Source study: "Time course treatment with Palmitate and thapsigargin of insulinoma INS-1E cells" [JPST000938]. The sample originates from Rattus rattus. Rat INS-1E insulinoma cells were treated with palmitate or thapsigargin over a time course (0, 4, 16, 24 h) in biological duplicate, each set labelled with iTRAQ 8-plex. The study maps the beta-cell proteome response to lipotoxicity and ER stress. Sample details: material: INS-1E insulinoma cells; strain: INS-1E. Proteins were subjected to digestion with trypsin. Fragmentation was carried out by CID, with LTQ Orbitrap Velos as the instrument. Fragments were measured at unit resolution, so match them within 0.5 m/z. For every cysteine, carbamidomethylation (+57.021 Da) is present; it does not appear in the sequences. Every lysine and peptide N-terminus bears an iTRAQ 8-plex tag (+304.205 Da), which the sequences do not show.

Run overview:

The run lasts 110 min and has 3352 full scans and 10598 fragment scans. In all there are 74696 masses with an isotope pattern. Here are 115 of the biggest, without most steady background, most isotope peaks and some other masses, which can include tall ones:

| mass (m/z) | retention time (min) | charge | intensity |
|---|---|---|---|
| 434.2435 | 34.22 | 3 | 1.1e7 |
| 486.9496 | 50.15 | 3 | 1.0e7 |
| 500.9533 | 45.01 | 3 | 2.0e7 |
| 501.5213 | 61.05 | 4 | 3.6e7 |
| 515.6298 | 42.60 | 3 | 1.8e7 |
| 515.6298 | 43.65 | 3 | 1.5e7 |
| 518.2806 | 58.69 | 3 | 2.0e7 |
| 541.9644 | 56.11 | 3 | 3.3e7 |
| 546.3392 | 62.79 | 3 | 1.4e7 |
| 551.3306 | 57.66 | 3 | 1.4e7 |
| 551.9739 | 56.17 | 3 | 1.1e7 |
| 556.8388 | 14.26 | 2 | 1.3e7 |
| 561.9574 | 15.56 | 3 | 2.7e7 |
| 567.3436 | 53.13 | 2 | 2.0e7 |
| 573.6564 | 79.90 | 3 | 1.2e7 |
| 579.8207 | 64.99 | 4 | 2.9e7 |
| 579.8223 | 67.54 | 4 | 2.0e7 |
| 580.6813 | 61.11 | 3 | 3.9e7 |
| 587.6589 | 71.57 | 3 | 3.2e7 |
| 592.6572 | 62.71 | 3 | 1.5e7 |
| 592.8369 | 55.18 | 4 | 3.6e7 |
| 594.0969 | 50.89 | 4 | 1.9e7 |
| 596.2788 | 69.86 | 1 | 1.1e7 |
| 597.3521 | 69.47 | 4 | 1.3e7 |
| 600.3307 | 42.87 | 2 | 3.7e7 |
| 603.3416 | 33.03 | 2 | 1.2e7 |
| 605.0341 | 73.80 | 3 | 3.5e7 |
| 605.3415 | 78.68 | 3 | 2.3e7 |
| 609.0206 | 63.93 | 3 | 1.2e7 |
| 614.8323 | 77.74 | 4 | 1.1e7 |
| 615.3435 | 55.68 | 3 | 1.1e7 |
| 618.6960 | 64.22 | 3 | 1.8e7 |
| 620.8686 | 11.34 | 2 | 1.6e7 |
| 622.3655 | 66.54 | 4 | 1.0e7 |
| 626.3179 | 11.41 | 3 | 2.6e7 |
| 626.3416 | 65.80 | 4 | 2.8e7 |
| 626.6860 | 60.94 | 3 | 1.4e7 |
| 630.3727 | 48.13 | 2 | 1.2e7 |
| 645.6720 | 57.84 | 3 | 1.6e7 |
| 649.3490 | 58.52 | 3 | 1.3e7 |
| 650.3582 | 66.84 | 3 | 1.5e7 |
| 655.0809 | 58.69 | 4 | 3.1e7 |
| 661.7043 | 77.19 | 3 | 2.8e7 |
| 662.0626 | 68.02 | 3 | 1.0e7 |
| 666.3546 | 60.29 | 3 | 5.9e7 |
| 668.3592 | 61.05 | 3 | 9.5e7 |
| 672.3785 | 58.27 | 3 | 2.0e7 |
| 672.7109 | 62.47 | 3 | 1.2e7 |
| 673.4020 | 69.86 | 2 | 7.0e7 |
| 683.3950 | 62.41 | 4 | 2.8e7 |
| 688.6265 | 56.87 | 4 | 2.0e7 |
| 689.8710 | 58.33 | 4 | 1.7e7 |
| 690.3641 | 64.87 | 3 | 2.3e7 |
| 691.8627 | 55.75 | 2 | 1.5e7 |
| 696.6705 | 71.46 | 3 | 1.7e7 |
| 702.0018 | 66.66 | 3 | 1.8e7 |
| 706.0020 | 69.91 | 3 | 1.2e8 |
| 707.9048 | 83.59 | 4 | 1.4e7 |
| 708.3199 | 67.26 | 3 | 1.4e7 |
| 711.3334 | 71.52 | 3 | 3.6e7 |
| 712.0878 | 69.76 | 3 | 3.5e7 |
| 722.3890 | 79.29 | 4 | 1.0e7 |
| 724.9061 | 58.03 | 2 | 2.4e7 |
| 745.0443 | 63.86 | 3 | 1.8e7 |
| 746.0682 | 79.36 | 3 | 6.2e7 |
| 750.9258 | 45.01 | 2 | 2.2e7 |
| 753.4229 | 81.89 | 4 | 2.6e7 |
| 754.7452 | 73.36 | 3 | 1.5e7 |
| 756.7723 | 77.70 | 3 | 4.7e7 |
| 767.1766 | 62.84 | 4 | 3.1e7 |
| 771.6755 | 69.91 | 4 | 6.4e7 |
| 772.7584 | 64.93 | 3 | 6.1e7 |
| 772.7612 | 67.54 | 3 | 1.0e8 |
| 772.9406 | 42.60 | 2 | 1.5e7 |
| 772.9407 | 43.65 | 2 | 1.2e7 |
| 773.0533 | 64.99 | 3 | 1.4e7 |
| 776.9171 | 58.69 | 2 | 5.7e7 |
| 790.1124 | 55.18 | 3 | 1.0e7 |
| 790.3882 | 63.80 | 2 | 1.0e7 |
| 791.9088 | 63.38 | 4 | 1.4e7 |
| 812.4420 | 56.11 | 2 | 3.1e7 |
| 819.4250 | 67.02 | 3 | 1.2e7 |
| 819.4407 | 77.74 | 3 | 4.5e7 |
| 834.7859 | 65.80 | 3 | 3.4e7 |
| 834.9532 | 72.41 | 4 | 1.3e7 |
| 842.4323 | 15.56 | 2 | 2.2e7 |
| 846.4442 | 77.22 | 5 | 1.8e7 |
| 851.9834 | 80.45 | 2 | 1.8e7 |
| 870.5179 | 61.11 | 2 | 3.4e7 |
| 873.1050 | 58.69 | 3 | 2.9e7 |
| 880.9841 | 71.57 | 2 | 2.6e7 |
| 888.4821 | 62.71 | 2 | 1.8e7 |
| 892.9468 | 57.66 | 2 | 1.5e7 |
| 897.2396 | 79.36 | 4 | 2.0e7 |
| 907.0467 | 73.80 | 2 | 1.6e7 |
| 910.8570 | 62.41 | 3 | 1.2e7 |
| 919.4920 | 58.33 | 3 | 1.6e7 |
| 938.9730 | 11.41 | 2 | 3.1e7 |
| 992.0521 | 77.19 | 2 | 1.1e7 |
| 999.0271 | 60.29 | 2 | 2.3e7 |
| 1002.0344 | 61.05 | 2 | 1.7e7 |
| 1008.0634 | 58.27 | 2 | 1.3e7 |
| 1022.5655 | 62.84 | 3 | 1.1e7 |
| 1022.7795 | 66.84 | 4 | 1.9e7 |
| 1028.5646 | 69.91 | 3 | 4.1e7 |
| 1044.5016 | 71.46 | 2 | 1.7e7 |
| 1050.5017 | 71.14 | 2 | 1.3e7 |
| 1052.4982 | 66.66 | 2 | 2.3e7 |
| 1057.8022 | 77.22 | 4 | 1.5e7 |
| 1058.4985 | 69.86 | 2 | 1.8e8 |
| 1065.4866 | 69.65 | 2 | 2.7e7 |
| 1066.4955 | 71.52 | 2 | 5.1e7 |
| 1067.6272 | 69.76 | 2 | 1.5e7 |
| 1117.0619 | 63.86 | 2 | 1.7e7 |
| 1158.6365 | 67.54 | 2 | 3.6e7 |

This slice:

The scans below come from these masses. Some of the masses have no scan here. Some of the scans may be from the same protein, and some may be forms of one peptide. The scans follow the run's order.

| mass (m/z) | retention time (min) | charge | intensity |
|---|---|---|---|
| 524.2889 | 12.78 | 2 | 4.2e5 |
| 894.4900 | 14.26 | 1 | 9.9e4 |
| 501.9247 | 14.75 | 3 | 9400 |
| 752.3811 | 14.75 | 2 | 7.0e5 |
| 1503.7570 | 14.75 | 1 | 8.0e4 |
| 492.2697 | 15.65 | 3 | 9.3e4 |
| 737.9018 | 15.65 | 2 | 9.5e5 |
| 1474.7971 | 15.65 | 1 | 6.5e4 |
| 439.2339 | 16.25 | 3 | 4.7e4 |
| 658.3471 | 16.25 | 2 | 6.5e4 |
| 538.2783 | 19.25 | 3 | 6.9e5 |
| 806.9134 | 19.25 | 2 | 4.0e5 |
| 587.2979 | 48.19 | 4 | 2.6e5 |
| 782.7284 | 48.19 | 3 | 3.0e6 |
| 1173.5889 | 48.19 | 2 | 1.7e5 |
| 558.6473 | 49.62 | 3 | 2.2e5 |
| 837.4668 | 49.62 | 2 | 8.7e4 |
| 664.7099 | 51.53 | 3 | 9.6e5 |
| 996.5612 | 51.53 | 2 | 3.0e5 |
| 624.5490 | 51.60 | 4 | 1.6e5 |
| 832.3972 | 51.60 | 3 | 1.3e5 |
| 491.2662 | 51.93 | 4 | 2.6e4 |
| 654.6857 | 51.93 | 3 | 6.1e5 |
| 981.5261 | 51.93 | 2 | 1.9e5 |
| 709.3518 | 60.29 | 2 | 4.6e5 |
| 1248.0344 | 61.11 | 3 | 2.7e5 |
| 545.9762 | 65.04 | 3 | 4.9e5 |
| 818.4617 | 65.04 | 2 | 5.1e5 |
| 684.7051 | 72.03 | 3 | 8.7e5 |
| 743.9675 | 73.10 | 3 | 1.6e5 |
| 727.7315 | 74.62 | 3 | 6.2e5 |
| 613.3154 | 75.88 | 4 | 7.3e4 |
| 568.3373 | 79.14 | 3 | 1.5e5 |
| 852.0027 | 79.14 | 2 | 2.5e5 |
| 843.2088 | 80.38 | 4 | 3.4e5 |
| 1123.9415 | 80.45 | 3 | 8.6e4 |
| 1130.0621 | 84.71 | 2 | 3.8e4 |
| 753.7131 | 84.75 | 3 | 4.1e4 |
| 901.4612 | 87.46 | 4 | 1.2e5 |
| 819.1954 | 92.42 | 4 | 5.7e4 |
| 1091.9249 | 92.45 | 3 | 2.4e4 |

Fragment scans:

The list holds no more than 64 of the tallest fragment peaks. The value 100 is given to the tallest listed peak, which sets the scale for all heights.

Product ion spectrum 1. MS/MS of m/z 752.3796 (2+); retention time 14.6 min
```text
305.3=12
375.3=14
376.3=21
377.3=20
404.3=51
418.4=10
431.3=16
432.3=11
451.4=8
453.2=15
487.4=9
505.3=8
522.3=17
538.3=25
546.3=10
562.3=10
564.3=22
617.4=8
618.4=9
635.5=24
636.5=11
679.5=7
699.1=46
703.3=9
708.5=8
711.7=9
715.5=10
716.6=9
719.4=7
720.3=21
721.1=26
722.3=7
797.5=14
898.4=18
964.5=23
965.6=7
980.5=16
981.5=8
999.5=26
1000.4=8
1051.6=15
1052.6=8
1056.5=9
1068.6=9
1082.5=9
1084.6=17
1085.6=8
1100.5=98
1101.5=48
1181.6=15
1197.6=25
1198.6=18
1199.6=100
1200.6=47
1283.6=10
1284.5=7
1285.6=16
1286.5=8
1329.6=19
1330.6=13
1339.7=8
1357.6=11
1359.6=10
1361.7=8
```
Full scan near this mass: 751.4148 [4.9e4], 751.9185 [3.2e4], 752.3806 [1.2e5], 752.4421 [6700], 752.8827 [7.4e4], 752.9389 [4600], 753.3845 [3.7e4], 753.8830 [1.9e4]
Candidates, best first:
1. VTTTSQEYDR [firm]
From: Cyclin-G-associated kinase (Gak, P97874, Rattus norvegicus)
Ions assigned: 1100.5 (y9) | 404.3 (b1) | 1101.5 (y9+i) | 999.5 (y8) | 1197.6 (b8-NH3) | 564.3 (y4-H2O) | 376.3 (a1) | 1329.6 (b9) | 898.4 (y7) | 1198.6 (b8-NH3+i) | 453.2 (y3) | 1051.6 (b7) | 797.5 (y6) | 1330.6 (b9+i) | 1082.5 (y9-H2O) | 487.4 (b2-H2O) | 1052.6 (b7+i) | 1000.4 (y8+i) | 505.3 (b2) | 679.5 (a4)

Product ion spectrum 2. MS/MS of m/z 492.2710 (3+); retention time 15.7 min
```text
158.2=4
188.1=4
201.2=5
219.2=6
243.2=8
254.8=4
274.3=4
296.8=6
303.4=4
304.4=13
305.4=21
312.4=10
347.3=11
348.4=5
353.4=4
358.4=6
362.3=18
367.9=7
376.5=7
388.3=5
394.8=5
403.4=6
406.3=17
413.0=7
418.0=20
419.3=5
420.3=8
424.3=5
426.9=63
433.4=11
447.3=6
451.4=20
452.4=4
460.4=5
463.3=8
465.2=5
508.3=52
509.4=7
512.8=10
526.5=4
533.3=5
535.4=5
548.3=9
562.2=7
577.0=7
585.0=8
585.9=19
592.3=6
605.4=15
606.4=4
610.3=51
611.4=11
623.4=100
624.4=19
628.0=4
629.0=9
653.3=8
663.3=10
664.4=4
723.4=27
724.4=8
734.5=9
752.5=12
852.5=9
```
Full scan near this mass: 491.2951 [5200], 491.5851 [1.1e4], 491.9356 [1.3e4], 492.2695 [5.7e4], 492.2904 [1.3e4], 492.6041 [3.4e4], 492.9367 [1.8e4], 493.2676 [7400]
Candidates, best first:
1. TGM(ox)LEDGK [firm]
From: Peptidyl-prolyl cis-trans isomerase FKBP1A (Fkbp1a, Q62658, Rattus norvegicus)
Ions assigned: 623.4 (y3) | 426.9 (b5^2) | 508.3 (y2) | 610.3 (b3) | 723.4 (b4) | 451.4 (y1) | 418.0 (b5-H2O^2) | 624.4 (y3+i) | 362.3 (b4^2) | 406.3 (b1) | 605.4 (y3-H2O) | 752.5 (y4) | 611.4 (b3+i) | 433.4 (y5^2) | 512.8 (b7^2) | 312.4 (y3^2) | 734.5 (y4-H2O) | 852.5 (b5) | 463.3 (b2) | 724.4 (b4+i) | 509.4 (y2+i) | 592.3 (b3-H2O) | 535.4 (y7^2) | 452.4 (y1+i)

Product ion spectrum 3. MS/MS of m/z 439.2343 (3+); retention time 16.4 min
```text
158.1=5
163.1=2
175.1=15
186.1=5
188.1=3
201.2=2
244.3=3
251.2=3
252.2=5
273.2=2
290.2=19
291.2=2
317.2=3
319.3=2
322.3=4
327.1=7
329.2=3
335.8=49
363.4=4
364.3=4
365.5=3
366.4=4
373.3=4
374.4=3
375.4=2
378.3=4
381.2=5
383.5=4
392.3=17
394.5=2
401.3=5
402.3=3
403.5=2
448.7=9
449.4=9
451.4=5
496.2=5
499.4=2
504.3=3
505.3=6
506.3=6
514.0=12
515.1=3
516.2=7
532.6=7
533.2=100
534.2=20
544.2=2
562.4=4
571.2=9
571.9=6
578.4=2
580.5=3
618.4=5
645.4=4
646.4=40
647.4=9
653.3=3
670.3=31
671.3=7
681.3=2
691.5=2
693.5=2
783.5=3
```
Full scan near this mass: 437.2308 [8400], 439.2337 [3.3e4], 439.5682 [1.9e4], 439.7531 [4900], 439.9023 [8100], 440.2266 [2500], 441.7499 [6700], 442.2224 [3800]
Candidates, best first:
1. DLLHNEDR [firm]
From: Cleavage and polyadenylation specificity factor subunit 7 (Cpsf7, Q5XI29, Rattus norvegicus)
Ions assigned: 533.2 (y4) | 335.8 (y5^2) | 646.4 (b3) | 670.3 (y5) | 534.2 (y4+i) | 290.2 (y2) | 175.1 (y1) | 514.0 (b6^2) | 647.4 (b3+i) | 571.2 (b7^2) | 449.4 (b5^2) | 448.7 (y7^2) | 671.3 (y5+i) | 158.1 (y1-NH3)

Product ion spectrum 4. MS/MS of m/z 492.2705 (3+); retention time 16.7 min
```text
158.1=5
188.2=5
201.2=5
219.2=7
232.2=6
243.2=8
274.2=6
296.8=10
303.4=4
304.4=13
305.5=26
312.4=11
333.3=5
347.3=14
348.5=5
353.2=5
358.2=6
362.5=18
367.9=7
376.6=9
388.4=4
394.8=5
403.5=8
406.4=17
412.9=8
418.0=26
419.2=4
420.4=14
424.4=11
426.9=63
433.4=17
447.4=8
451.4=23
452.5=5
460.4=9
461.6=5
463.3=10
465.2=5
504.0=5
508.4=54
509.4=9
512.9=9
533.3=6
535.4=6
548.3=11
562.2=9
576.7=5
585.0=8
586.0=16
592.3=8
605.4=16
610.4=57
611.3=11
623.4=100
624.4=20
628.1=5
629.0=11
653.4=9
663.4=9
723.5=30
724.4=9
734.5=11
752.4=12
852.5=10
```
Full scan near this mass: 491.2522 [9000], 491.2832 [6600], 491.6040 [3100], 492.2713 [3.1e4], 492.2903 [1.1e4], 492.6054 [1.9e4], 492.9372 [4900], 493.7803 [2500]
The same precursor as scan 2. The peaks in common include that scan's b7^2, y1, y2, y3, y3^2, y4, y5^2 and y7^2.
Candidates, best first:
1. TGM(ox)LEDGK [firm]
From: Peptidyl-prolyl cis-trans isomerase FKBP1A (Fkbp1a, Q62658, Rattus norvegicus)
Ions assigned: 623.4 (y3) | 426.9 (b5^2) | 610.4 (b3) | 508.4 (y2) | 723.5 (b4) | 418.0 (b5-H2O^2) | 451.4 (y1) | 624.4 (y3+i) | 362.5 (b4^2) | 406.4 (b1) | 433.4 (y5^2) | 605.4 (y3-H2O) | 752.4 (y4) | 312.4 (y3^2) | 611.3 (b3+i) | 734.5 (y4-H2O) | 424.4 (y5-H2O^2) | 852.5 (b5) | 463.3 (b2) | 376.6 (y4^2) | 512.9 (b7^2) | 724.4 (b4+i) | 509.4 (y2+i) | 592.3 (b3-H2O) | 535.4 (y7^2) | 452.5 (y1+i) | 353.2 (b4-H2O^2)

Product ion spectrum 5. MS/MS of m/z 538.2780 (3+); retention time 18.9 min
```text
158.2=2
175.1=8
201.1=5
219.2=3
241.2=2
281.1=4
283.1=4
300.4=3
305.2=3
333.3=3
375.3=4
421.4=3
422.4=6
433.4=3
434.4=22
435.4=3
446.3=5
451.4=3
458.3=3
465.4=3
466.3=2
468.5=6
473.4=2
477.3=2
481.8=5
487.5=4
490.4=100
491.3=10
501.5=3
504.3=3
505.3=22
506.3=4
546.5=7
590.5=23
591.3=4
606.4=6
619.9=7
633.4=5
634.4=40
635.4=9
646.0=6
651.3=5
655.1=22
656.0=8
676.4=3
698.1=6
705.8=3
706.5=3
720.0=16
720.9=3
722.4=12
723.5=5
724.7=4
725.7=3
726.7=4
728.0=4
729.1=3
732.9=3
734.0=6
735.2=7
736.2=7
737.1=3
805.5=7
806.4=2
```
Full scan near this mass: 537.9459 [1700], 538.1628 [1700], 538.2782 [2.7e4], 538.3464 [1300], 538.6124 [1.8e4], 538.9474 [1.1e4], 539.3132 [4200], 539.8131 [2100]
Candidates, best first:
1. EAETRAEFAER [firm]
From: Tropomyosin alpha-3 chain (Tpm3, Q63610, Rattus norvegicus) (or a close relative)
Ions assigned: 490.4 (y8^2) | 634.4 (b3) | 590.5 (y10^2) | 505.3 (b2) | 655.1 (b9^2) | 434.4 (b1) | 720.0 (b10^2) | 722.4 (y6) | 635.4 (b3+i) | 175.1 (y1) | 723.5 (y6+i) | 651.3 (y5) | 506.3 (b2+i) | 375.3 (y3) | 435.4 (b1+i) | 477.3 (a2)

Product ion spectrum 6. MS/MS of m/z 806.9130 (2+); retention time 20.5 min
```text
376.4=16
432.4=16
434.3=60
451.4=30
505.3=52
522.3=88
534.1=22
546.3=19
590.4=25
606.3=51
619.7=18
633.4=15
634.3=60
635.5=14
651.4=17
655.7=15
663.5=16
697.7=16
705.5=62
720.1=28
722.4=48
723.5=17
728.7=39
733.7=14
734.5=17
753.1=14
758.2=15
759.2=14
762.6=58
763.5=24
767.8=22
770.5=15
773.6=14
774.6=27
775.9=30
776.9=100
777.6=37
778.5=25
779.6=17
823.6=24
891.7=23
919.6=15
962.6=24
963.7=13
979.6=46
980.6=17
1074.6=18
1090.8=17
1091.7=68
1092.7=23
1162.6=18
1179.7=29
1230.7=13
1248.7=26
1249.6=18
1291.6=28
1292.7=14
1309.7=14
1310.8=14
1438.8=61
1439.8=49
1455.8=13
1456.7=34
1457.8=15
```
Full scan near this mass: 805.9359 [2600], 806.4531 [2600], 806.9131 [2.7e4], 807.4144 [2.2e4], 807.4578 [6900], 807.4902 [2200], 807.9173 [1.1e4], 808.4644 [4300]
The same neutral mass as scan 5, at another charge, but 2 min later. Shared peaks include scan 5's b1, b2, b3, b10^2, y5, y6 and y10^2.
Candidates, best first:
1. EAETRAEFAER [firm]
From: Tropomyosin alpha-3 chain (Tpm3, Q63610, Rattus norvegicus) (or a close relative)
Ions assigned: 522.3 (y4) | 1091.7 (b7) | 1438.8 (b10) | 434.3 (b1) | 634.3 (b3) | 505.3 (b2) | 606.3 (a3) | 1439.8 (b10+i) | 722.4 (y6) | 979.6 (y8) | 1179.7 (y10) | 720.1 (b10^2) | 1291.6 (b9-H2O) | 590.4 (y10^2) | 962.6 (b6) | 891.7 (b5) | 1092.7 (b7+i) | 1162.6 (y10-NH3) | 1074.6 (b7-NH3) | 980.6 (y8+i) | 723.5 (y6+i) | 651.4 (y5) | 635.5 (b3+i) | 1309.7 (b9) | 1310.8 (b9+i) | 963.7 (b6+i)

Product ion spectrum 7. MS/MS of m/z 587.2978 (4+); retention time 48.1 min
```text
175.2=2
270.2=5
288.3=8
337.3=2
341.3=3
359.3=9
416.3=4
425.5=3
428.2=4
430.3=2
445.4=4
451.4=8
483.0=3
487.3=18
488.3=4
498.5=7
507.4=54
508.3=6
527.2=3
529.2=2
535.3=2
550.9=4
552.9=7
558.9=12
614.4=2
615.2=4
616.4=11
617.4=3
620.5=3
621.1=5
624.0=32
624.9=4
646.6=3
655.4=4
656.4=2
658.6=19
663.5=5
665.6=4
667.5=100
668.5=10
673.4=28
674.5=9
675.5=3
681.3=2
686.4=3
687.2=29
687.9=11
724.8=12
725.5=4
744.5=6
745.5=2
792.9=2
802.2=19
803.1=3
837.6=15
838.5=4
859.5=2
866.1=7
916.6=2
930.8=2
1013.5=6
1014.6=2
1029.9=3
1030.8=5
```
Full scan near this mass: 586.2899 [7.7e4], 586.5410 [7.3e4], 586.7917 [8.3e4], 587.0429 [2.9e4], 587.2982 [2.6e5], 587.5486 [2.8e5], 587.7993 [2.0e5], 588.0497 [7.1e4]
Candidates, best first:
1. GW(diox)LRDPNASPGDAGEQAIR [good]
From: Vinculin (Vcl, P85972, Rattus norvegicus)
Ions assigned: 667.5 (b9^2) | 507.4 (y10^2) | 624.0 (b8^2) | 673.4 (y6) | 658.6 (b9-H2O^2) | 802.2 (b12^2) | 487.3 (y4) | 837.6 (b13^2) | 616.4 (y5) | 674.5 (y6+i) | 359.3 (y3) | 288.3 (y2) | 866.1 (b14^2) | 1013.5 (y10) | 655.4 (y6-H2O) | 488.3 (y4+i) | 550.9 (y11^2) | 617.4 (y5+i) | 341.3 (y3-H2O) | 175.2 (y1) | 1014.6 (y10+i) | 916.6 (y9) | 859.5 (y8)

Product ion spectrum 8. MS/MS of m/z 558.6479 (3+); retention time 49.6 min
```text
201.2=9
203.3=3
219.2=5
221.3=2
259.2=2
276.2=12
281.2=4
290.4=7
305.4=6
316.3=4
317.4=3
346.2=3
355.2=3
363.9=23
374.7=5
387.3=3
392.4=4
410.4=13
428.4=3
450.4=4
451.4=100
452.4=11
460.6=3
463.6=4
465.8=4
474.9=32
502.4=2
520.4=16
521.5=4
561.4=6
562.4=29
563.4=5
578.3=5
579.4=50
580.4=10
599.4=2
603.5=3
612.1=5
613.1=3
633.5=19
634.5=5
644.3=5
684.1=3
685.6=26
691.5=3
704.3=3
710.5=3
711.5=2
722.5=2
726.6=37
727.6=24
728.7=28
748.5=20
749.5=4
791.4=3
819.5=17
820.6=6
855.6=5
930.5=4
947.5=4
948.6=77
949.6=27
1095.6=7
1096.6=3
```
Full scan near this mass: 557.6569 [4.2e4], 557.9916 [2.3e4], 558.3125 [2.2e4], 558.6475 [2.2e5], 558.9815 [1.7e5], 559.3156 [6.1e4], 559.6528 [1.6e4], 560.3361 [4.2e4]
Candidates, best first:
1. SQIDAEFQK [firm]
From: Cytoskeleton-associated protein 5 (Ckap5, A0A8I6ALB1, Rattus norvegicus)
Ions assigned: 451.4 (y1) | 948.6 (b6) | 579.4 (y2) | 726.6 (y3) | 474.9 (b6^2) | 562.4 (y2-NH3) | 949.6 (b6+i) | 363.9 (y3^2) | 748.5 (b4) | 633.5 (b3) | 819.5 (b5) | 520.4 (b2) | 410.4 (b5^2) | 452.4 (y1+i) | 580.4 (y2+i) | 1095.6 (b7) | 820.6 (b5+i) | 561.4 (y2-H2O) | 855.6 (y4) | 563.4 (y2-NH3+i) | 634.5 (b3+i) | 930.5 (b6-H2O) | 749.5 (b4+i) | 465.8 (b6-H2O^2) | 392.4 (b1) | 1096.6 (b7+i) | 428.4 (y4^2) | 502.4 (b2-H2O)

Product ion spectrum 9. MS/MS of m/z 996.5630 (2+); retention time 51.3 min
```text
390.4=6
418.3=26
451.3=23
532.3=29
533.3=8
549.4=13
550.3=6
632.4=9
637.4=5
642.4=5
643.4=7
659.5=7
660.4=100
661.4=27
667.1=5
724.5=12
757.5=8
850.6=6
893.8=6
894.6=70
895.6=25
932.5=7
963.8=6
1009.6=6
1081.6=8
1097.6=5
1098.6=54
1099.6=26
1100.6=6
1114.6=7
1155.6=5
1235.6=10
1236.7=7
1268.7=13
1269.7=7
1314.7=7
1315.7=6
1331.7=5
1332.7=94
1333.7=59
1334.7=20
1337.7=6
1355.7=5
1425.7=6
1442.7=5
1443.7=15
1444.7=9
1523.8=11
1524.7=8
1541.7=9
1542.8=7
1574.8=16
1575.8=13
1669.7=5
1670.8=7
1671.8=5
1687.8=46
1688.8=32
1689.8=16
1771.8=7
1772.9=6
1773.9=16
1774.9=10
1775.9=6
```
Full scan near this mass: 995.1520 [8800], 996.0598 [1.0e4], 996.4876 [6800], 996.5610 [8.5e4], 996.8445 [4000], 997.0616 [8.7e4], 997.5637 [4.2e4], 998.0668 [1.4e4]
Candidates, best first:
1. LNQPPEDGISSVK [firm]
From: Aa2-050 (Q7TP72, Rattus norvegicus)
Ions assigned: 660.4 (b3) | 1332.7 (y10) | 894.6 (y6) | 1333.7 (y10+i) | 1098.6 (b7) | 532.3 (b2) | 661.4 (b3+i) | 418.3 (b1) | 1099.6 (b7+i) | 895.6 (y6+i) | 451.3 (y1) | 1574.8 (y12) | 1443.7 (y11-NH3) | 1268.7 (b9) | 1575.8 (y12+i) | 724.5 (y4) | 1523.8 (b12-H2O) | 1235.6 (y9) | 1541.7 (b12) | 1444.7 (y11-NH3+i) | 632.4 (a3) | 1081.6 (b7-NH3) | 757.5 (b4) | 1314.7 (y10-H2O) | 1236.7 (y9+i) | 1542.8 (b12+i) | 1269.7 (b9+i) | 643.4 (b3-NH3) | 1425.7 (b11-NH3) | 1337.7 (b10-H2O) | 390.4 (a1) | 1009.6 (y7) | 637.4 (y3) | 1155.6 (b8) | 642.4 (b3-H2O) | 1355.7 (b10) | 667.1 (y10^2)

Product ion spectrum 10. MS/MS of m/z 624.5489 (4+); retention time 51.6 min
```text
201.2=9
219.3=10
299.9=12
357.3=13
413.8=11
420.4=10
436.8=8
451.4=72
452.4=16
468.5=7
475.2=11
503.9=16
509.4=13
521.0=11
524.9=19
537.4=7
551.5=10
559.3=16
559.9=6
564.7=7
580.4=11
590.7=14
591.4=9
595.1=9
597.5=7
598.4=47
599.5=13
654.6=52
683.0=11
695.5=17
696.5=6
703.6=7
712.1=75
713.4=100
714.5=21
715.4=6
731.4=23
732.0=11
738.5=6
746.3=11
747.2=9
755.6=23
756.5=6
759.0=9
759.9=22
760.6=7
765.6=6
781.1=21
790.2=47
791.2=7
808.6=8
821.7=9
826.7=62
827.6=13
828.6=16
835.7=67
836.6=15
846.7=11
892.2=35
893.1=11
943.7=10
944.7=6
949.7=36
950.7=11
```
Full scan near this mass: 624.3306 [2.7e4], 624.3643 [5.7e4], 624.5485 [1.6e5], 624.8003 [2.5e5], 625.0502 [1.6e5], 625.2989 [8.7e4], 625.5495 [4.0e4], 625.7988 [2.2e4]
Candidates, best first:
1. YHLSDQCVDSCLDM(ox)K [firm]
From: von Willebrand factor A domain-containing protein 5A (Vwa5al1, D4A1U8, Rattus norvegicus)
Ions assigned: 713.4 (y3) | 712.1 (b9^2) | 451.4 (y1) | 835.7 (b11^2) | 826.7 (y4) | 654.6 (b8^2) | 598.4 (y2) | 949.7 (b13^2) | 892.2 (b12^2) | 755.6 (b10^2) | 714.5 (y3+i) | 524.9 (b6^2) | 695.5 (y3-H2O) | 452.4 (y1+i) | 599.5 (y2+i) | 827.6 (y4+i) | 357.3 (y3^2) | 299.9 (y2^2) | 413.8 (y4^2) | 580.4 (y2-H2O) | 595.1 (y7^2) | 808.6 (y4-H2O) | 537.4 (y6^2) | 468.5 (b1)

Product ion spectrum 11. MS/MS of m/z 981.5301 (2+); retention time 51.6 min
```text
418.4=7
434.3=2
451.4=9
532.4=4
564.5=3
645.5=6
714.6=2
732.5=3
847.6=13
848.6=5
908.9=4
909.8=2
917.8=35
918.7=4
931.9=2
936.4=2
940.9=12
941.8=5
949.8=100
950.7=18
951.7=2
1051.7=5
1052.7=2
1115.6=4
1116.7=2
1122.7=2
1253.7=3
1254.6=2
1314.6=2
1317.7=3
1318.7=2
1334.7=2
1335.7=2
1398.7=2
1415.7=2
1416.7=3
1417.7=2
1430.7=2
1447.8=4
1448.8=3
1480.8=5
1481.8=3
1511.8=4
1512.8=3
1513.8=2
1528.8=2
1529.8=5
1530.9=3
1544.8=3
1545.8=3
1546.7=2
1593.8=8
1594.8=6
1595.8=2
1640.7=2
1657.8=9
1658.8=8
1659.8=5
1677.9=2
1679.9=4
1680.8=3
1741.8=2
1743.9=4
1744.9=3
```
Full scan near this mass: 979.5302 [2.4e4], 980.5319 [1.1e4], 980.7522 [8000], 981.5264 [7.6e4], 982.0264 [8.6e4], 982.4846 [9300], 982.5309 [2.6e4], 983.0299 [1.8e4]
Candidates, best first:
1. INLSDM(ox)QM(ox)EIK [firm]
From: Vesicle-trafficking protein SEC22a (Sec22a, Q642F4, Rattus norvegicus)
Ions assigned: 847.6 (b5) | 451.4 (y1) | 418.4 (b1) | 645.5 (b3) | 848.6 (b5+i) | 1511.8 (b10) | 532.4 (b2) | 1115.6 (y6) | 1544.8 (y10) | 1512.8 (b10+i) | 1317.7 (y8) | 564.5 (y2) | 1545.8 (y10+i) | 732.5 (b4) | 434.3 (y1-NH3) | 1116.7 (y6+i) | 1122.7 (b7) | 1318.7 (y8+i)

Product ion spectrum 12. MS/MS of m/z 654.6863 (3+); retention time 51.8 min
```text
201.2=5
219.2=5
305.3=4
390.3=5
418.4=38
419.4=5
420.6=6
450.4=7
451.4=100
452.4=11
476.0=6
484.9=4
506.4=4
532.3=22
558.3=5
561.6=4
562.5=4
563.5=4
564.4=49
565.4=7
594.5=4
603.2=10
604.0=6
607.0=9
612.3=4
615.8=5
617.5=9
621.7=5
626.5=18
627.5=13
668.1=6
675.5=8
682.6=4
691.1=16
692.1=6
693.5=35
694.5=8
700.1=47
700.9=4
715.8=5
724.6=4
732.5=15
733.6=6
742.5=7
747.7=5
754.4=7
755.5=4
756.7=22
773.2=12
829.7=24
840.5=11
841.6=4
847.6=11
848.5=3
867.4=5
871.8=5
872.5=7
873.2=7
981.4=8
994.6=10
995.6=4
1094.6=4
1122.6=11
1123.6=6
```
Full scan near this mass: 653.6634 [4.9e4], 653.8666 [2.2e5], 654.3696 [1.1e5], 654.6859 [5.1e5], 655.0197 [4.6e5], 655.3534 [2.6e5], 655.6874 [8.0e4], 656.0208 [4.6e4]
The same neutral mass as scan 11, in a different charge state and at about the same time. The peaks in common include that scan's b1, b2, b4, b5, b7, y1 and y2.
Candidates, best first:
1. INLSDM(ox)QM(ox)EIK [firm]
From: Vesicle-trafficking protein SEC22a (Sec22a, Q642F4, Rattus norvegicus)
Ions assigned: 451.4 (y1) | 564.4 (y2) | 700.1 (b9^2) | 418.4 (b1) | 693.5 (y3) | 756.7 (b10^2) | 532.3 (b2) | 626.5 (b8-H2O^2) | 691.1 (b9-H2O^2) | 732.5 (b4) | 773.2 (y10^2) | 1122.6 (b7) | 452.4 (y1+i) | 847.6 (b5) | 840.5 (y4) | 994.6 (b6) | 617.5 (a3) | 607.0 (y7-H2O^2) | 675.5 (y3-H2O) | 694.5 (y3+i) | 565.4 (y2+i) | 1123.6 (b7+i) | 733.6 (b4+i) | 615.8 (y7^2) | 419.4 (b1+i) | 390.3 (a1) | 558.3 (y6^2) | 484.9 (y5^2) | 841.6 (y4+i) | 995.6 (b6+i) | 848.5 (b5+i)

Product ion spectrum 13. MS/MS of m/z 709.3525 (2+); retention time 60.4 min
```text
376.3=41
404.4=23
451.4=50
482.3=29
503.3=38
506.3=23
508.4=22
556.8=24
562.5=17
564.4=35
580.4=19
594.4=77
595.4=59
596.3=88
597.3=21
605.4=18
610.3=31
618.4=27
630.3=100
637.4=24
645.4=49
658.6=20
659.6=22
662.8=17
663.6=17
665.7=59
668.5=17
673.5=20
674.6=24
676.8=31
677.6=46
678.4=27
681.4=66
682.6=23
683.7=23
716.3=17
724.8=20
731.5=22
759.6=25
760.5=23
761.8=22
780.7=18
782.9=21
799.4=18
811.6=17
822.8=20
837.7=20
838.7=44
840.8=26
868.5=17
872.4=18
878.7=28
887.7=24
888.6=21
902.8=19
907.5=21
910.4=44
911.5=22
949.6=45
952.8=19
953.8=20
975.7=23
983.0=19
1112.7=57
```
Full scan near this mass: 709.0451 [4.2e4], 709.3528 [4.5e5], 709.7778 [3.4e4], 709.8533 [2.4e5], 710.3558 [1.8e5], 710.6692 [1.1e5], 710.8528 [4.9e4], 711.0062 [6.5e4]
Candidates, best first: unidentified

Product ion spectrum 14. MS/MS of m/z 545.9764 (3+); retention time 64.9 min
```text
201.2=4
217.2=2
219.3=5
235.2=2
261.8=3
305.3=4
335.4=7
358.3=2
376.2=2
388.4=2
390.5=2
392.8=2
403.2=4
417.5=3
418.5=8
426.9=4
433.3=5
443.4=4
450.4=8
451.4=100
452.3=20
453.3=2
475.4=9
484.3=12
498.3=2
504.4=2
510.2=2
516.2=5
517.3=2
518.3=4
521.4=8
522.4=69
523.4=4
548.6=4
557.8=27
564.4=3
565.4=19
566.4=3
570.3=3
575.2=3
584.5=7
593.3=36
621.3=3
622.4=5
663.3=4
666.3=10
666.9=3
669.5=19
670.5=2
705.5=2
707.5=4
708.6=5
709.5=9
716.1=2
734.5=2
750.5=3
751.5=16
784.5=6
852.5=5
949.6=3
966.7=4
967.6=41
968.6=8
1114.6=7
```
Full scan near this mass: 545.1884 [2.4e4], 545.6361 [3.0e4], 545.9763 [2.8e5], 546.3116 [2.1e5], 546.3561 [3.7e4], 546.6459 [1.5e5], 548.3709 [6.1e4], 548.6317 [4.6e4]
Candidates, best first:
1. FLGETDFAK [firm]
From: CAP-Gly domain-containing linker protein 1 (Clip1, Q9JK25, Rattus norvegicus)
Ions assigned: 451.4 (y1) | 522.4 (y2) | 967.6 (b6) | 593.3 (b8^2 or y8^2) | 557.8 (b7^2) | 565.4 (b2) | 669.5 (y3) | 751.5 (b4) | 484.3 (b6^2) | 475.4 (b6-H2O^2) | 968.6 (b6+i) | 335.4 (y3^2) | 1114.6 (b7) | 784.5 (y4) | 622.4 (b3) | 852.5 (b5) | 426.9 (b5^2) | 523.4 (y2+i) | 443.4 (y5^2) | 261.8 (y2^2) | 566.4 (b2+i) | 392.8 (y4^2) | 670.5 (y3+i) | 504.4 (y2-H2O)

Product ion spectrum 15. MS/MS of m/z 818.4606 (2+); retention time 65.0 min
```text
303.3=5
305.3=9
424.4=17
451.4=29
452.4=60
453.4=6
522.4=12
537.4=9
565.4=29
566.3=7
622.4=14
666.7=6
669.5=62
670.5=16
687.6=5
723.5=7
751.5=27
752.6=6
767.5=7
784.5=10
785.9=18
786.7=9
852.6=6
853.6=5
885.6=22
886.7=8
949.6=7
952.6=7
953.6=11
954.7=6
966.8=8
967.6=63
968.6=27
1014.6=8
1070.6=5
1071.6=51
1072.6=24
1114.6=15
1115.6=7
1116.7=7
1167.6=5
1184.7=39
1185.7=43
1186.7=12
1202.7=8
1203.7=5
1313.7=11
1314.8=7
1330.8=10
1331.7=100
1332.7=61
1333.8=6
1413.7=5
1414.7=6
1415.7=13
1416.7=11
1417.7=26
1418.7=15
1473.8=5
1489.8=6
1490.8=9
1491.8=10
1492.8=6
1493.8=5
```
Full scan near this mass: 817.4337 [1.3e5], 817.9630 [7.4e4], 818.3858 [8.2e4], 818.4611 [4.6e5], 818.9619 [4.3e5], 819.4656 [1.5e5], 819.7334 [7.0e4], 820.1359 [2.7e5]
Same neutral mass as scan 14, in a different charge state and at about the same time. Recurring here: that scan's b4, b5, b6, b7, y1, y2, y3 and y4.
Candidates, best first:
1. FLGETDFAK [firm]
From: CAP-Gly domain-containing linker protein 1 (Clip1, Q9JK25, Rattus norvegicus)
Ions assigned: 967.6 (b6) | 669.5 (y3) | 452.4 (b1) | 1071.6 (y7) | 1185.7 (b8) | 1184.7 (y8) | 565.4 (b2) | 451.4 (y1) | 968.6 (b6+i) | 751.5 (b4) | 1072.6 (y7+i) | 885.6 (y5) | 424.4 (a1) | 670.5 (y3+i) | 1114.6 (b7) | 622.4 (b3) | 1186.7 (b8+i) | 522.4 (y2) | 784.5 (y4) | 537.4 (a2) | 886.7 (y5+i) | 1014.6 (y6) | 1115.6 (b7+i) | 949.6 (b6-H2O) | 767.5 (y4-NH3) | 723.5 (a4) | 566.3 (b2+i) | 453.4 (b1+i) | 852.6 (b5) | 752.6 (b4+i)

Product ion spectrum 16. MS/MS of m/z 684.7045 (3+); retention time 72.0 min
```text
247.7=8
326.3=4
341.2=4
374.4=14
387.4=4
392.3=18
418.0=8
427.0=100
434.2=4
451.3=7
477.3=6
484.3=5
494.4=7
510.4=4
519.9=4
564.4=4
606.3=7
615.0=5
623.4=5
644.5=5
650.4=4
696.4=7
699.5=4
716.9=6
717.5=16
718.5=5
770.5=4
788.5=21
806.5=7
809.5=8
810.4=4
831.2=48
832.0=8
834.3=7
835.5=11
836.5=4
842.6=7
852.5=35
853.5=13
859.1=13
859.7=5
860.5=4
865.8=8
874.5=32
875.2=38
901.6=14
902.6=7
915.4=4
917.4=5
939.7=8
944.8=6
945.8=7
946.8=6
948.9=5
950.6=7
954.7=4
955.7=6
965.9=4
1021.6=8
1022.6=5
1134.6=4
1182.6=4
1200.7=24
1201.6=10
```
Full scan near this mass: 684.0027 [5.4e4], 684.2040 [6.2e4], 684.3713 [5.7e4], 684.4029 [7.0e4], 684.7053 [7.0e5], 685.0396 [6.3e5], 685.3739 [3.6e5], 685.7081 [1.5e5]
Candidates, best first:
1. SPLDAIIADGTAEYRR [firm]
From: Phospholipid-transporting ATPase IC (Atp8b1, D4AA47, Rattus norvegicus)
Ions assigned: 427.0 (y7^2) | 831.2 (y15^2) | 852.5 (y7) | 1200.7 (b9) | 788.5 (b5) | 392.3 (b1) | 717.5 (b4) | 901.6 (b6) | 853.5 (y7+i) | 835.5 (y7-NH3) | 1201.6 (b9+i) | 1021.6 (y9-NH3) | 939.7 (b15^2) | 247.7 (y3^2) | 606.3 (y4-NH3) | 494.4 (y3) | 902.6 (b6+i) | 477.3 (y3-NH3) | 1022.6 (y9-NH3+i) | 718.5 (b4+i) | 623.4 (y4) | 836.5 (y7-NH3+i) | 519.9 (y9^2) | 699.5 (b4-H2O) | 770.5 (b5-H2O) | 1134.6 (y10-NH3)

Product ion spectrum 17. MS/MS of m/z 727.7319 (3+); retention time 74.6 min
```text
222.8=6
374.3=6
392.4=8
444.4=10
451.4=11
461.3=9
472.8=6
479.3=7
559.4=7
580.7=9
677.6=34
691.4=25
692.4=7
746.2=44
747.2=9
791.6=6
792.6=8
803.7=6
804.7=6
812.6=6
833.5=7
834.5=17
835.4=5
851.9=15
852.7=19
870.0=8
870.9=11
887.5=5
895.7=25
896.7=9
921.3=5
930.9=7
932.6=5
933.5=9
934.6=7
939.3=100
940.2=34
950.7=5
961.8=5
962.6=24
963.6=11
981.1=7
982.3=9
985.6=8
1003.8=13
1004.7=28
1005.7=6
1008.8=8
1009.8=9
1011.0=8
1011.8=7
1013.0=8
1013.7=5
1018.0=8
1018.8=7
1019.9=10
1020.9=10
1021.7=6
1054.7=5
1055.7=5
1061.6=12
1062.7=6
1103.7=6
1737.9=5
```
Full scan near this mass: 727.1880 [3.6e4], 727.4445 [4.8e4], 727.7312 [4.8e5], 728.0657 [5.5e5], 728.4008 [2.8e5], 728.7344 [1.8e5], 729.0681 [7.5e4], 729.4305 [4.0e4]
Candidates, best first:
1. SSPDLTGVVAVYEDLRR [firm]
From: Target of myb1 homolog (Chicken), isoform CRA_a (Tom1, A6JY95, Rattus norvegicus)
Ions assigned: 746.2 (y13^2) | 895.7 (y16^2) | 691.4 (b4) | 962.6 (b7) | 834.5 (y6-NH3) | 851.9 (y15^2) | 1061.6 (b8) | 963.6 (b7+i) | 451.4 (a2) | 444.4 (y3) | 461.3 (b2-H2O) | 580.7 (b9^2) | 933.5 (y7-NH3) | 392.4 (b1) | 479.3 (b2) | 559.4 (y4) | 833.5 (y6-H2O) | 692.4 (b4+i) | 374.3 (y9^3) | 1062.7 (b8+i) | 222.8 (y3^2) | 1103.7 (y9-NH3) | 887.5 (b6-H2O) | 950.7 (y7) | 932.6 (y7-H2O) | 835.4 (y6-NH3+i) | 1737.9 (b14)

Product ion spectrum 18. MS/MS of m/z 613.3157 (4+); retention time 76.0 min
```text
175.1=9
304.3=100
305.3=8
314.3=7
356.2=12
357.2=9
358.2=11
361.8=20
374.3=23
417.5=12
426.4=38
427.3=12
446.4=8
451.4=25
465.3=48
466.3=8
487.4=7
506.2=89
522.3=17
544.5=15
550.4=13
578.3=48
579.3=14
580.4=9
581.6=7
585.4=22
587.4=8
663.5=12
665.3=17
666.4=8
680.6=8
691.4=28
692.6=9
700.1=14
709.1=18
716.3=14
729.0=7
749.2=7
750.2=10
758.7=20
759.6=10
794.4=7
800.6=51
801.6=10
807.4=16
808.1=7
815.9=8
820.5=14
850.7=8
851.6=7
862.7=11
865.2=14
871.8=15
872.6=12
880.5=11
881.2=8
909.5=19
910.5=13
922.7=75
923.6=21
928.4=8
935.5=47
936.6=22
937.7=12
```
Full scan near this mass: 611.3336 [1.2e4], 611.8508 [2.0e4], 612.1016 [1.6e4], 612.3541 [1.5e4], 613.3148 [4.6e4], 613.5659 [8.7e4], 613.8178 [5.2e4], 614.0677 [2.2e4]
Candidates, best first:
1. CLLEDVFFRDEDYIRR [firm]
From: Probable ATP-dependent RNA helicase DHX34 (Dhx34, A6J8A0, Rattus norvegicus)
Ions assigned: 304.3 (y4^2) | 506.2 (y11^3) | 922.7 (b12^2) | 800.6 (b10^2) | 578.3 (b2) | 465.3 (b1) | 935.5 (b5) | 426.4 (y6^2 or y3-H2O) | 691.4 (b3) | 936.6 (b5+i) | 361.8 (y5^2) | 758.7 (y11^2) | 709.1 (y10^2) | 820.5 (b4) | 865.2 (b11^2) | 579.3 (b2+i) | 550.4 (a2) | 663.5 (a3) | 880.5 (y13^2) | 175.1 (y1) | 815.9 (y12^2) | 466.3 (b1+i) | 314.3 (y2-NH3)

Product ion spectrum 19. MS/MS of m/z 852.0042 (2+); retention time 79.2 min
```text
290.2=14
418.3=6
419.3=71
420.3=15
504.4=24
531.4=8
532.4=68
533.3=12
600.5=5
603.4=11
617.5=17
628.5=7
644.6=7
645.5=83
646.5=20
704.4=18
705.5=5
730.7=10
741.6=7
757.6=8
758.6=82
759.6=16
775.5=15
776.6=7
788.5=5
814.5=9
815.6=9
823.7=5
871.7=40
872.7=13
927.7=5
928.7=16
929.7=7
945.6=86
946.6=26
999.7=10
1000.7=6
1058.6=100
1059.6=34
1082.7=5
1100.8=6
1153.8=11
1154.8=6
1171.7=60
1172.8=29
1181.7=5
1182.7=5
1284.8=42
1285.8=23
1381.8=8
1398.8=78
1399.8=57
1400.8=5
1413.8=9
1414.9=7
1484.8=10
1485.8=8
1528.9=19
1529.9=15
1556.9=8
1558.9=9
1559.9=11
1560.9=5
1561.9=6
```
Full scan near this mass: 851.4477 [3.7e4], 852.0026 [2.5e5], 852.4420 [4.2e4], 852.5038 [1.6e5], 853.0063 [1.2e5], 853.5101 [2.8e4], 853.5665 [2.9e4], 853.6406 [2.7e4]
Candidates, best first:
1. NLLLLGATAIEDR [firm]
From: Phospholipid-transporting ATPase (Atp8a2, A0A8I5ZQP3, Rattus norvegicus)
Ions assigned: 1058.6 (y10) | 945.6 (y9) | 645.5 (b3) | 758.6 (b4) | 419.3 (b1 or y3) | 532.4 (y4 or b2) | 1171.7 (y11) | 1284.8 (y12) | 871.7 (b5) | 1059.6 (y10+i) | 1172.8 (y11+i) | 946.6 (y9+i) | 504.4 (a2) | 1285.8 (y12+i) | 646.5 (b3+i) | 1528.9 (b12) | 704.4 (y6) | 617.5 (a3) | 759.6 (b4+i) | 928.7 (b6) | 775.5 (y7) | 1529.9 (b12+i) | 290.2 (y2) | 872.7 (b5+i) | 1153.8 (b9-H2O) | 603.4 (y5) | 730.7 (a4) | 999.7 (b7) | 814.5 (y8-H2O) | 1413.8 (b11) | 741.6 (b4-NH3) | 1414.9 (b11+i) | 628.5 (b3-NH3) | 929.7 (b6+i) | 776.6 (y7+i) | 1000.7 (b7+i) | 1100.8 (b8) | 1082.7 (b8-H2O) | 927.7 (y9-H2O) | 705.5 (y6+i)

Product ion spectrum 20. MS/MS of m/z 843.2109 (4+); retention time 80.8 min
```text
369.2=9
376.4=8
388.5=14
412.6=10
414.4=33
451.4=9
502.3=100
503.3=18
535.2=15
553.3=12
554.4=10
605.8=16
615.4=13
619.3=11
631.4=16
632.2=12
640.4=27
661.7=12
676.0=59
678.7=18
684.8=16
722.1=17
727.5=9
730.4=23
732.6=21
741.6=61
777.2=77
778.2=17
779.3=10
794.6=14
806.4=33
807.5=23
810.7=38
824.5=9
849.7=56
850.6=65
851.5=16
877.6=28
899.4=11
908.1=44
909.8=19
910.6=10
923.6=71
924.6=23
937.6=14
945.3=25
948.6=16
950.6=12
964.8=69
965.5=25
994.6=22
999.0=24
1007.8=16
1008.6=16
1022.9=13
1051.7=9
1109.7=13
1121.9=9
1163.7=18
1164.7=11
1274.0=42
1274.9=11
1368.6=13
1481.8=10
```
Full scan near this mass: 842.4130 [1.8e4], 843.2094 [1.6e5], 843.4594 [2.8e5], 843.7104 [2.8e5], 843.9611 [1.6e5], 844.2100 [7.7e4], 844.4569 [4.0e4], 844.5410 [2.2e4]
Candidates, best first:
1. ALM(ox)TLSGDTSALAFDLSKVPSPEAAPR [firm]
From: PAXX, non-homologous end joining factor (Paxx, A0A0G2QC22, Rattus norvegicus)
Ions assigned: 777.2 (b13^2) | 923.6 (y9) | 964.8 (b16^2) | 850.6 (b14^2 or b5) | 741.6 (b12^2) | 908.1 (b15^2) | 1274.0 (b19^2) | 414.4 (y4) | 640.4 (y6) | 945.3 (y15^2) | 924.6 (y9+i) | 994.6 (b7) | 909.8 (y14^2) | 678.7 (y10^2) | 722.1 (y11^2) | 937.6 (b6) | 1368.6 (b11) | 1109.7 (b8) | 1481.8 (b12) | 727.5 (y7) | 824.5 (y8) | 376.4 (b1)

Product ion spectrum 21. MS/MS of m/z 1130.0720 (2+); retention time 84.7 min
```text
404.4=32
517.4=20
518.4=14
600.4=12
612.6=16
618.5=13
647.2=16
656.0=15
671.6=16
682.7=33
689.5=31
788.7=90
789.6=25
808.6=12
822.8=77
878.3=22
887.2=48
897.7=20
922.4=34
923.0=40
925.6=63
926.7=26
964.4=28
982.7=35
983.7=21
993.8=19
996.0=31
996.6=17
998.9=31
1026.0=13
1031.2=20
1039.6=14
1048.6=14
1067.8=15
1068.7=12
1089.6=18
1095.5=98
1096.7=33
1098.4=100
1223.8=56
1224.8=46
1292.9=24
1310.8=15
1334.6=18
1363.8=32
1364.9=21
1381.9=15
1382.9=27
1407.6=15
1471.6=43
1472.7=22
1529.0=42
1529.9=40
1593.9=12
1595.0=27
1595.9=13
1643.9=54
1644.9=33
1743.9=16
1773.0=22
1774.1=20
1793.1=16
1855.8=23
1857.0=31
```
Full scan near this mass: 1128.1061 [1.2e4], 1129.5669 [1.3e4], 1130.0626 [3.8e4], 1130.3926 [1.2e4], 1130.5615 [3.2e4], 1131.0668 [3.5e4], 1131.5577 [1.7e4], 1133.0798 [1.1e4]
Candidates, best first:
1. VLTAVHGIQSAFDEAM(ox)SY [good]
From: Mediator of RNA polymerase II transcription subunit 6 (Med6, A0ABZ3NNJ8, Rattus norvegicus)
Ions assigned: 788.7 (b5) | 822.8 (b13^2) | 925.6 (b6) | 1223.8 (b9) | 1643.9 (b13) | 887.2 (b14^2) | 1224.8 (b9+i) | 1471.6 (y13) | 1529.0 (b12) | 1529.9 (b12+i) | 982.7 (b7) | 1644.9 (b13+i) | 404.4 (b1) | 1363.8 (b11-H2O) | 689.5 (b4) | 996.0 (b16^2) | 1857.0 (y17+i) | 926.7 (b6+i) | 789.6 (b5+i) | 1292.9 (b10-H2O) | 1855.8 (y17) | 878.3 (y7) | 1773.0 (b14) | 1472.7 (y13+i) | 983.7 (b7+i) | 517.4 (b2) | 1774.1 (b14+i) | 897.7 (a6) | 1334.6 (y12) | 612.6 (b9^2) | 671.6 (b4-H2O) | 1310.8 (b10) | 656.0 (b10^2) | 1067.8 (a8) | 1381.9 (b11) | 1039.6 (b17^2) | 618.5 (b3) | 600.4 (b3-H2O)

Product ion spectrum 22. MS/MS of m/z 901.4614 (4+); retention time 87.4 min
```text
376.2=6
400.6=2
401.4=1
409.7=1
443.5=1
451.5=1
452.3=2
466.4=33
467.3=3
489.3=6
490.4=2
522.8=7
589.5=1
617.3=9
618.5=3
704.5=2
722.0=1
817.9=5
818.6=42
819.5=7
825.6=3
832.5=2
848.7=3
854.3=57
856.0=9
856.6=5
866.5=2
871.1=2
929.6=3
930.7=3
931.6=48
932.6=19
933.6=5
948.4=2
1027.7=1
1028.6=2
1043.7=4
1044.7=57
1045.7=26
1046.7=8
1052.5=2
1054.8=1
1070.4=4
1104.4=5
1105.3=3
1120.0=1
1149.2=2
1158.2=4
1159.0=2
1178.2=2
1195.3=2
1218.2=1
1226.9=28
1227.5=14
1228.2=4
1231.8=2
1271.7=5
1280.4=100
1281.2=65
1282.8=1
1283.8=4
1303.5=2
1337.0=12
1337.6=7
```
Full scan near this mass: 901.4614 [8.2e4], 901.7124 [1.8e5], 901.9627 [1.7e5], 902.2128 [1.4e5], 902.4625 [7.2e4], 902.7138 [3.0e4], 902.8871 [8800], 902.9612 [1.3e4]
Candidates, best first:
1. ALQSNILPFCDEVM(diox)QLLLENLGNENVHR [speculative]
From: Importin subunit beta-1 (Kpnb1, P52296, Rattus norvegicus), if the peptide is right
Ions assigned: 1280.4 (y21^2) | 1044.7 (b7) | 931.6 (b6) | 818.6 (b5) | 466.4 (b6^2) | 1045.7 (b7+i) | 932.6 (b6+i) | 1337.0 (y22^2) | 617.3 (b3) | 819.5 (b5+i) | 489.3 (b2) | 376.2 (b1) | 1158.2 (y19^2) | 618.5 (b3+i) | 490.4 (b2+i) | 1231.8 (y20^2)

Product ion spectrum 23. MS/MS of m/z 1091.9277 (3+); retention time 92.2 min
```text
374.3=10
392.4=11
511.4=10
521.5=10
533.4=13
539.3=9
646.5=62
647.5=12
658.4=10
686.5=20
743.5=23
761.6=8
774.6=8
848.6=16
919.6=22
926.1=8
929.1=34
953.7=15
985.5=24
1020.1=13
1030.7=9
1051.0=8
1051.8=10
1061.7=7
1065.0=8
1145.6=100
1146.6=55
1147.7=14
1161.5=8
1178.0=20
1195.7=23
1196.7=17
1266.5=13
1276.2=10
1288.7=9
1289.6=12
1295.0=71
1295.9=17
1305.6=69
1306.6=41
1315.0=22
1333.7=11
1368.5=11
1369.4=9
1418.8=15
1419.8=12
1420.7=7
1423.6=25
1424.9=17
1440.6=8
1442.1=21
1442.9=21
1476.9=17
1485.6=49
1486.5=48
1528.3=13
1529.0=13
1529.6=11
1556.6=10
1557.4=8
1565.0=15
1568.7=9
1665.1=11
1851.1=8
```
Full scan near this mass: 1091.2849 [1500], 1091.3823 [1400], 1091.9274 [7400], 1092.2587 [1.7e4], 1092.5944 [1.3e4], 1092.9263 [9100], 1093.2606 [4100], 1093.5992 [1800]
Candidates, best first:
1. SFFGPLELVEKLCPEASDIATSVR [firm]
From: RUN and FYVE domain-containing protein 1 (Rufy1, F1LR42, Rattus norvegicus)
Ions assigned: 1145.6 (y11) | 1295.0 (y21^2) | 1305.6 (y12) | 646.5 (y6) | 1146.6 (y11+i) | 1306.6 (y12+i) | 985.5 (b12^2) | 743.5 (b4) | 1195.7 (b8) | 919.6 (y9) | 1315.0 (b18^2) | 1442.1 (y23^2) | 686.5 (b3) | 1196.7 (b8+i) | 848.6 (y8) | 1418.8 (y13) | 953.7 (b6) | 1266.5 (y20^2) | 533.4 (y5) | 1419.8 (y13+i) | 647.5 (y6+i) | 1368.5 (y22^2) | 392.4 (b1) | 511.4 (a2) | 658.4 (a3) | 521.5 (b2-H2O) | 539.3 (b2) | 1065.0 (b13^2) | 1161.5 (y18^2) | 774.6 (y18^3) | 926.1 (y14^2) | 1851.1 (y14) | 761.6 (y7)

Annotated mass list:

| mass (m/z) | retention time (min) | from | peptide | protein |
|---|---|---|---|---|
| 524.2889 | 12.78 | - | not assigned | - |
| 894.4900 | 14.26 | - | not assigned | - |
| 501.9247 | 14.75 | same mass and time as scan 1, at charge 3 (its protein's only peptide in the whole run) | VTTTSQEYDR | Gak (rests on one peptide) |
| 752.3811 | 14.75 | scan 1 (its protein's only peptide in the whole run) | VTTTSQEYDR | Gak (rests on one peptide) |
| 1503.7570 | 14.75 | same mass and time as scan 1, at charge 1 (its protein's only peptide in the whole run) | VTTTSQEYDR | Gak (rests on one peptide) |
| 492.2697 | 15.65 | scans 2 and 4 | TGM(ox)LEDGK | Fkbp1a |
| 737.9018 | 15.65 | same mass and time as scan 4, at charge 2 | TGM(ox)LEDGK | Fkbp1a |
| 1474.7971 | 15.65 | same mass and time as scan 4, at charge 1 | TGM(ox)LEDGK | Fkbp1a |
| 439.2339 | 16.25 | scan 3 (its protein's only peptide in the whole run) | DLLHNEDR | Cpsf7 (rests on one peptide) |
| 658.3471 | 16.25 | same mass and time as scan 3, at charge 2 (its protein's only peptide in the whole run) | DLLHNEDR | Cpsf7 (rests on one peptide) |
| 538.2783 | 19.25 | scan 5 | EAETRAEFAER | Tpm3 (or a close relative) |
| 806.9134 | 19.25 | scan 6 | EAETRAEFAER | Tpm3 (or a close relative) |
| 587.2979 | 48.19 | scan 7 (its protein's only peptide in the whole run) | GW(diox)LRDPNASPGDAGEQAIR | Vcl (rests on one peptide) |
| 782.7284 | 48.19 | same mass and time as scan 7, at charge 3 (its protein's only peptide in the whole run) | GW(diox)LRDPNASPGDAGEQAIR | Vcl (rests on one peptide) |
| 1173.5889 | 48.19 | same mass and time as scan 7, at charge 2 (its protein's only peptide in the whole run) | GW(diox)LRDPNASPGDAGEQAIR | Vcl (rests on one peptide) |
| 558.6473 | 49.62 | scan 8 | SQIDAEFQK | Ckap5 |
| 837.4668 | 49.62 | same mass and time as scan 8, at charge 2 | SQIDAEFQK | Ckap5 |
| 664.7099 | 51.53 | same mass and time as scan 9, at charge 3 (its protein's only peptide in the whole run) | LNQPPEDGISSVK | Aa2-050 (Q7TP72) (rests on one peptide) |
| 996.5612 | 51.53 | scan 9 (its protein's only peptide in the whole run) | LNQPPEDGISSVK | Aa2-050 (Q7TP72) (rests on one peptide) |
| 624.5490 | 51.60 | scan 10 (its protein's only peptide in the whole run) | YHLSDQCVDSCLDM(ox)K | Vwa5al1 (rests on one peptide) |
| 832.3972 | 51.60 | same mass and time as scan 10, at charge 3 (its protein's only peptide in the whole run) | YHLSDQCVDSCLDM(ox)K | Vwa5al1 (rests on one peptide) |
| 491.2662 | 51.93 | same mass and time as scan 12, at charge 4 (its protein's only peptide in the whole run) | INLSDM(ox)QM(ox)EIK | Sec22a (rests on one peptide) |
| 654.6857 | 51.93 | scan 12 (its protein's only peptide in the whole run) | INLSDM(ox)QM(ox)EIK | Sec22a (rests on one peptide) |
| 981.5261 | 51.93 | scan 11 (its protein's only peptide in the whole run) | INLSDM(ox)QM(ox)EIK | Sec22a (rests on one peptide) |
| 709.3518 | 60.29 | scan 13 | not assigned | - |
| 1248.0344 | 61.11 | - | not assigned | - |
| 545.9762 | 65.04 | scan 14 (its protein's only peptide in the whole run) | FLGETDFAK | Clip1 (rests on one peptide) |
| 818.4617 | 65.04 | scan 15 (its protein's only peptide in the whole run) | FLGETDFAK | Clip1 (rests on one peptide) |
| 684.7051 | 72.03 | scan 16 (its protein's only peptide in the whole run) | SPLDAIIADGTAEYRR | Atp8b1 (rests on one peptide) |
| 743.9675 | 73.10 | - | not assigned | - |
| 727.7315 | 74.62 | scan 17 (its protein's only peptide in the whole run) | SSPDLTGVVAVYEDLRR | Tom1 (rests on one peptide) |
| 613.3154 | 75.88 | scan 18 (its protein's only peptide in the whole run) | CLLEDVFFRDEDYIRR | Dhx34 (rests on one peptide) |
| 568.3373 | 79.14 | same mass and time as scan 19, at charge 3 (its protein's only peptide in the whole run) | NLLLLGATAIEDR | Atp8a2 (rests on one peptide) |
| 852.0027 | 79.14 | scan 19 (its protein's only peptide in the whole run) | NLLLLGATAIEDR | Atp8a2 (rests on one peptide) |
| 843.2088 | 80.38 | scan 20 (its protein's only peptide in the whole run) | ALM(ox)TLSGDTSALAFDLSKVPSPEAAPR | Paxx (rests on one peptide) |
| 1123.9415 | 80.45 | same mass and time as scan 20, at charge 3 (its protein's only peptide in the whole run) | ALM(ox)TLSGDTSALAFDLSKVPSPEAAPR | Paxx (rests on one peptide) |
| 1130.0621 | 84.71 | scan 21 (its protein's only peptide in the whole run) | VLTAVHGIQSAFDEAM(ox)SY | Med6 (rests on one peptide) |
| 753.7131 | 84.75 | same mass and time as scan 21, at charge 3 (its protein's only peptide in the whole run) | VLTAVHGIQSAFDEAM(ox)SY | Med6 (rests on one peptide) |
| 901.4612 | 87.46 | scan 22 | ALQSNILPFCDEVM(diox)QLLLENLGNENVHR (only a guess) | Kpnb1, if the peptide is right |
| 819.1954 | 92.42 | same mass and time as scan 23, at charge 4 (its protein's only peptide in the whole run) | SFFGPLELVEKLCPEASDIATSVR | Rufy1 (rests on one peptide) |
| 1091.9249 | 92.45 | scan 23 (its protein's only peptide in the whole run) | SFFGPLELVEKLCPEASDIATSVR | Rufy1 (rests on one peptide) |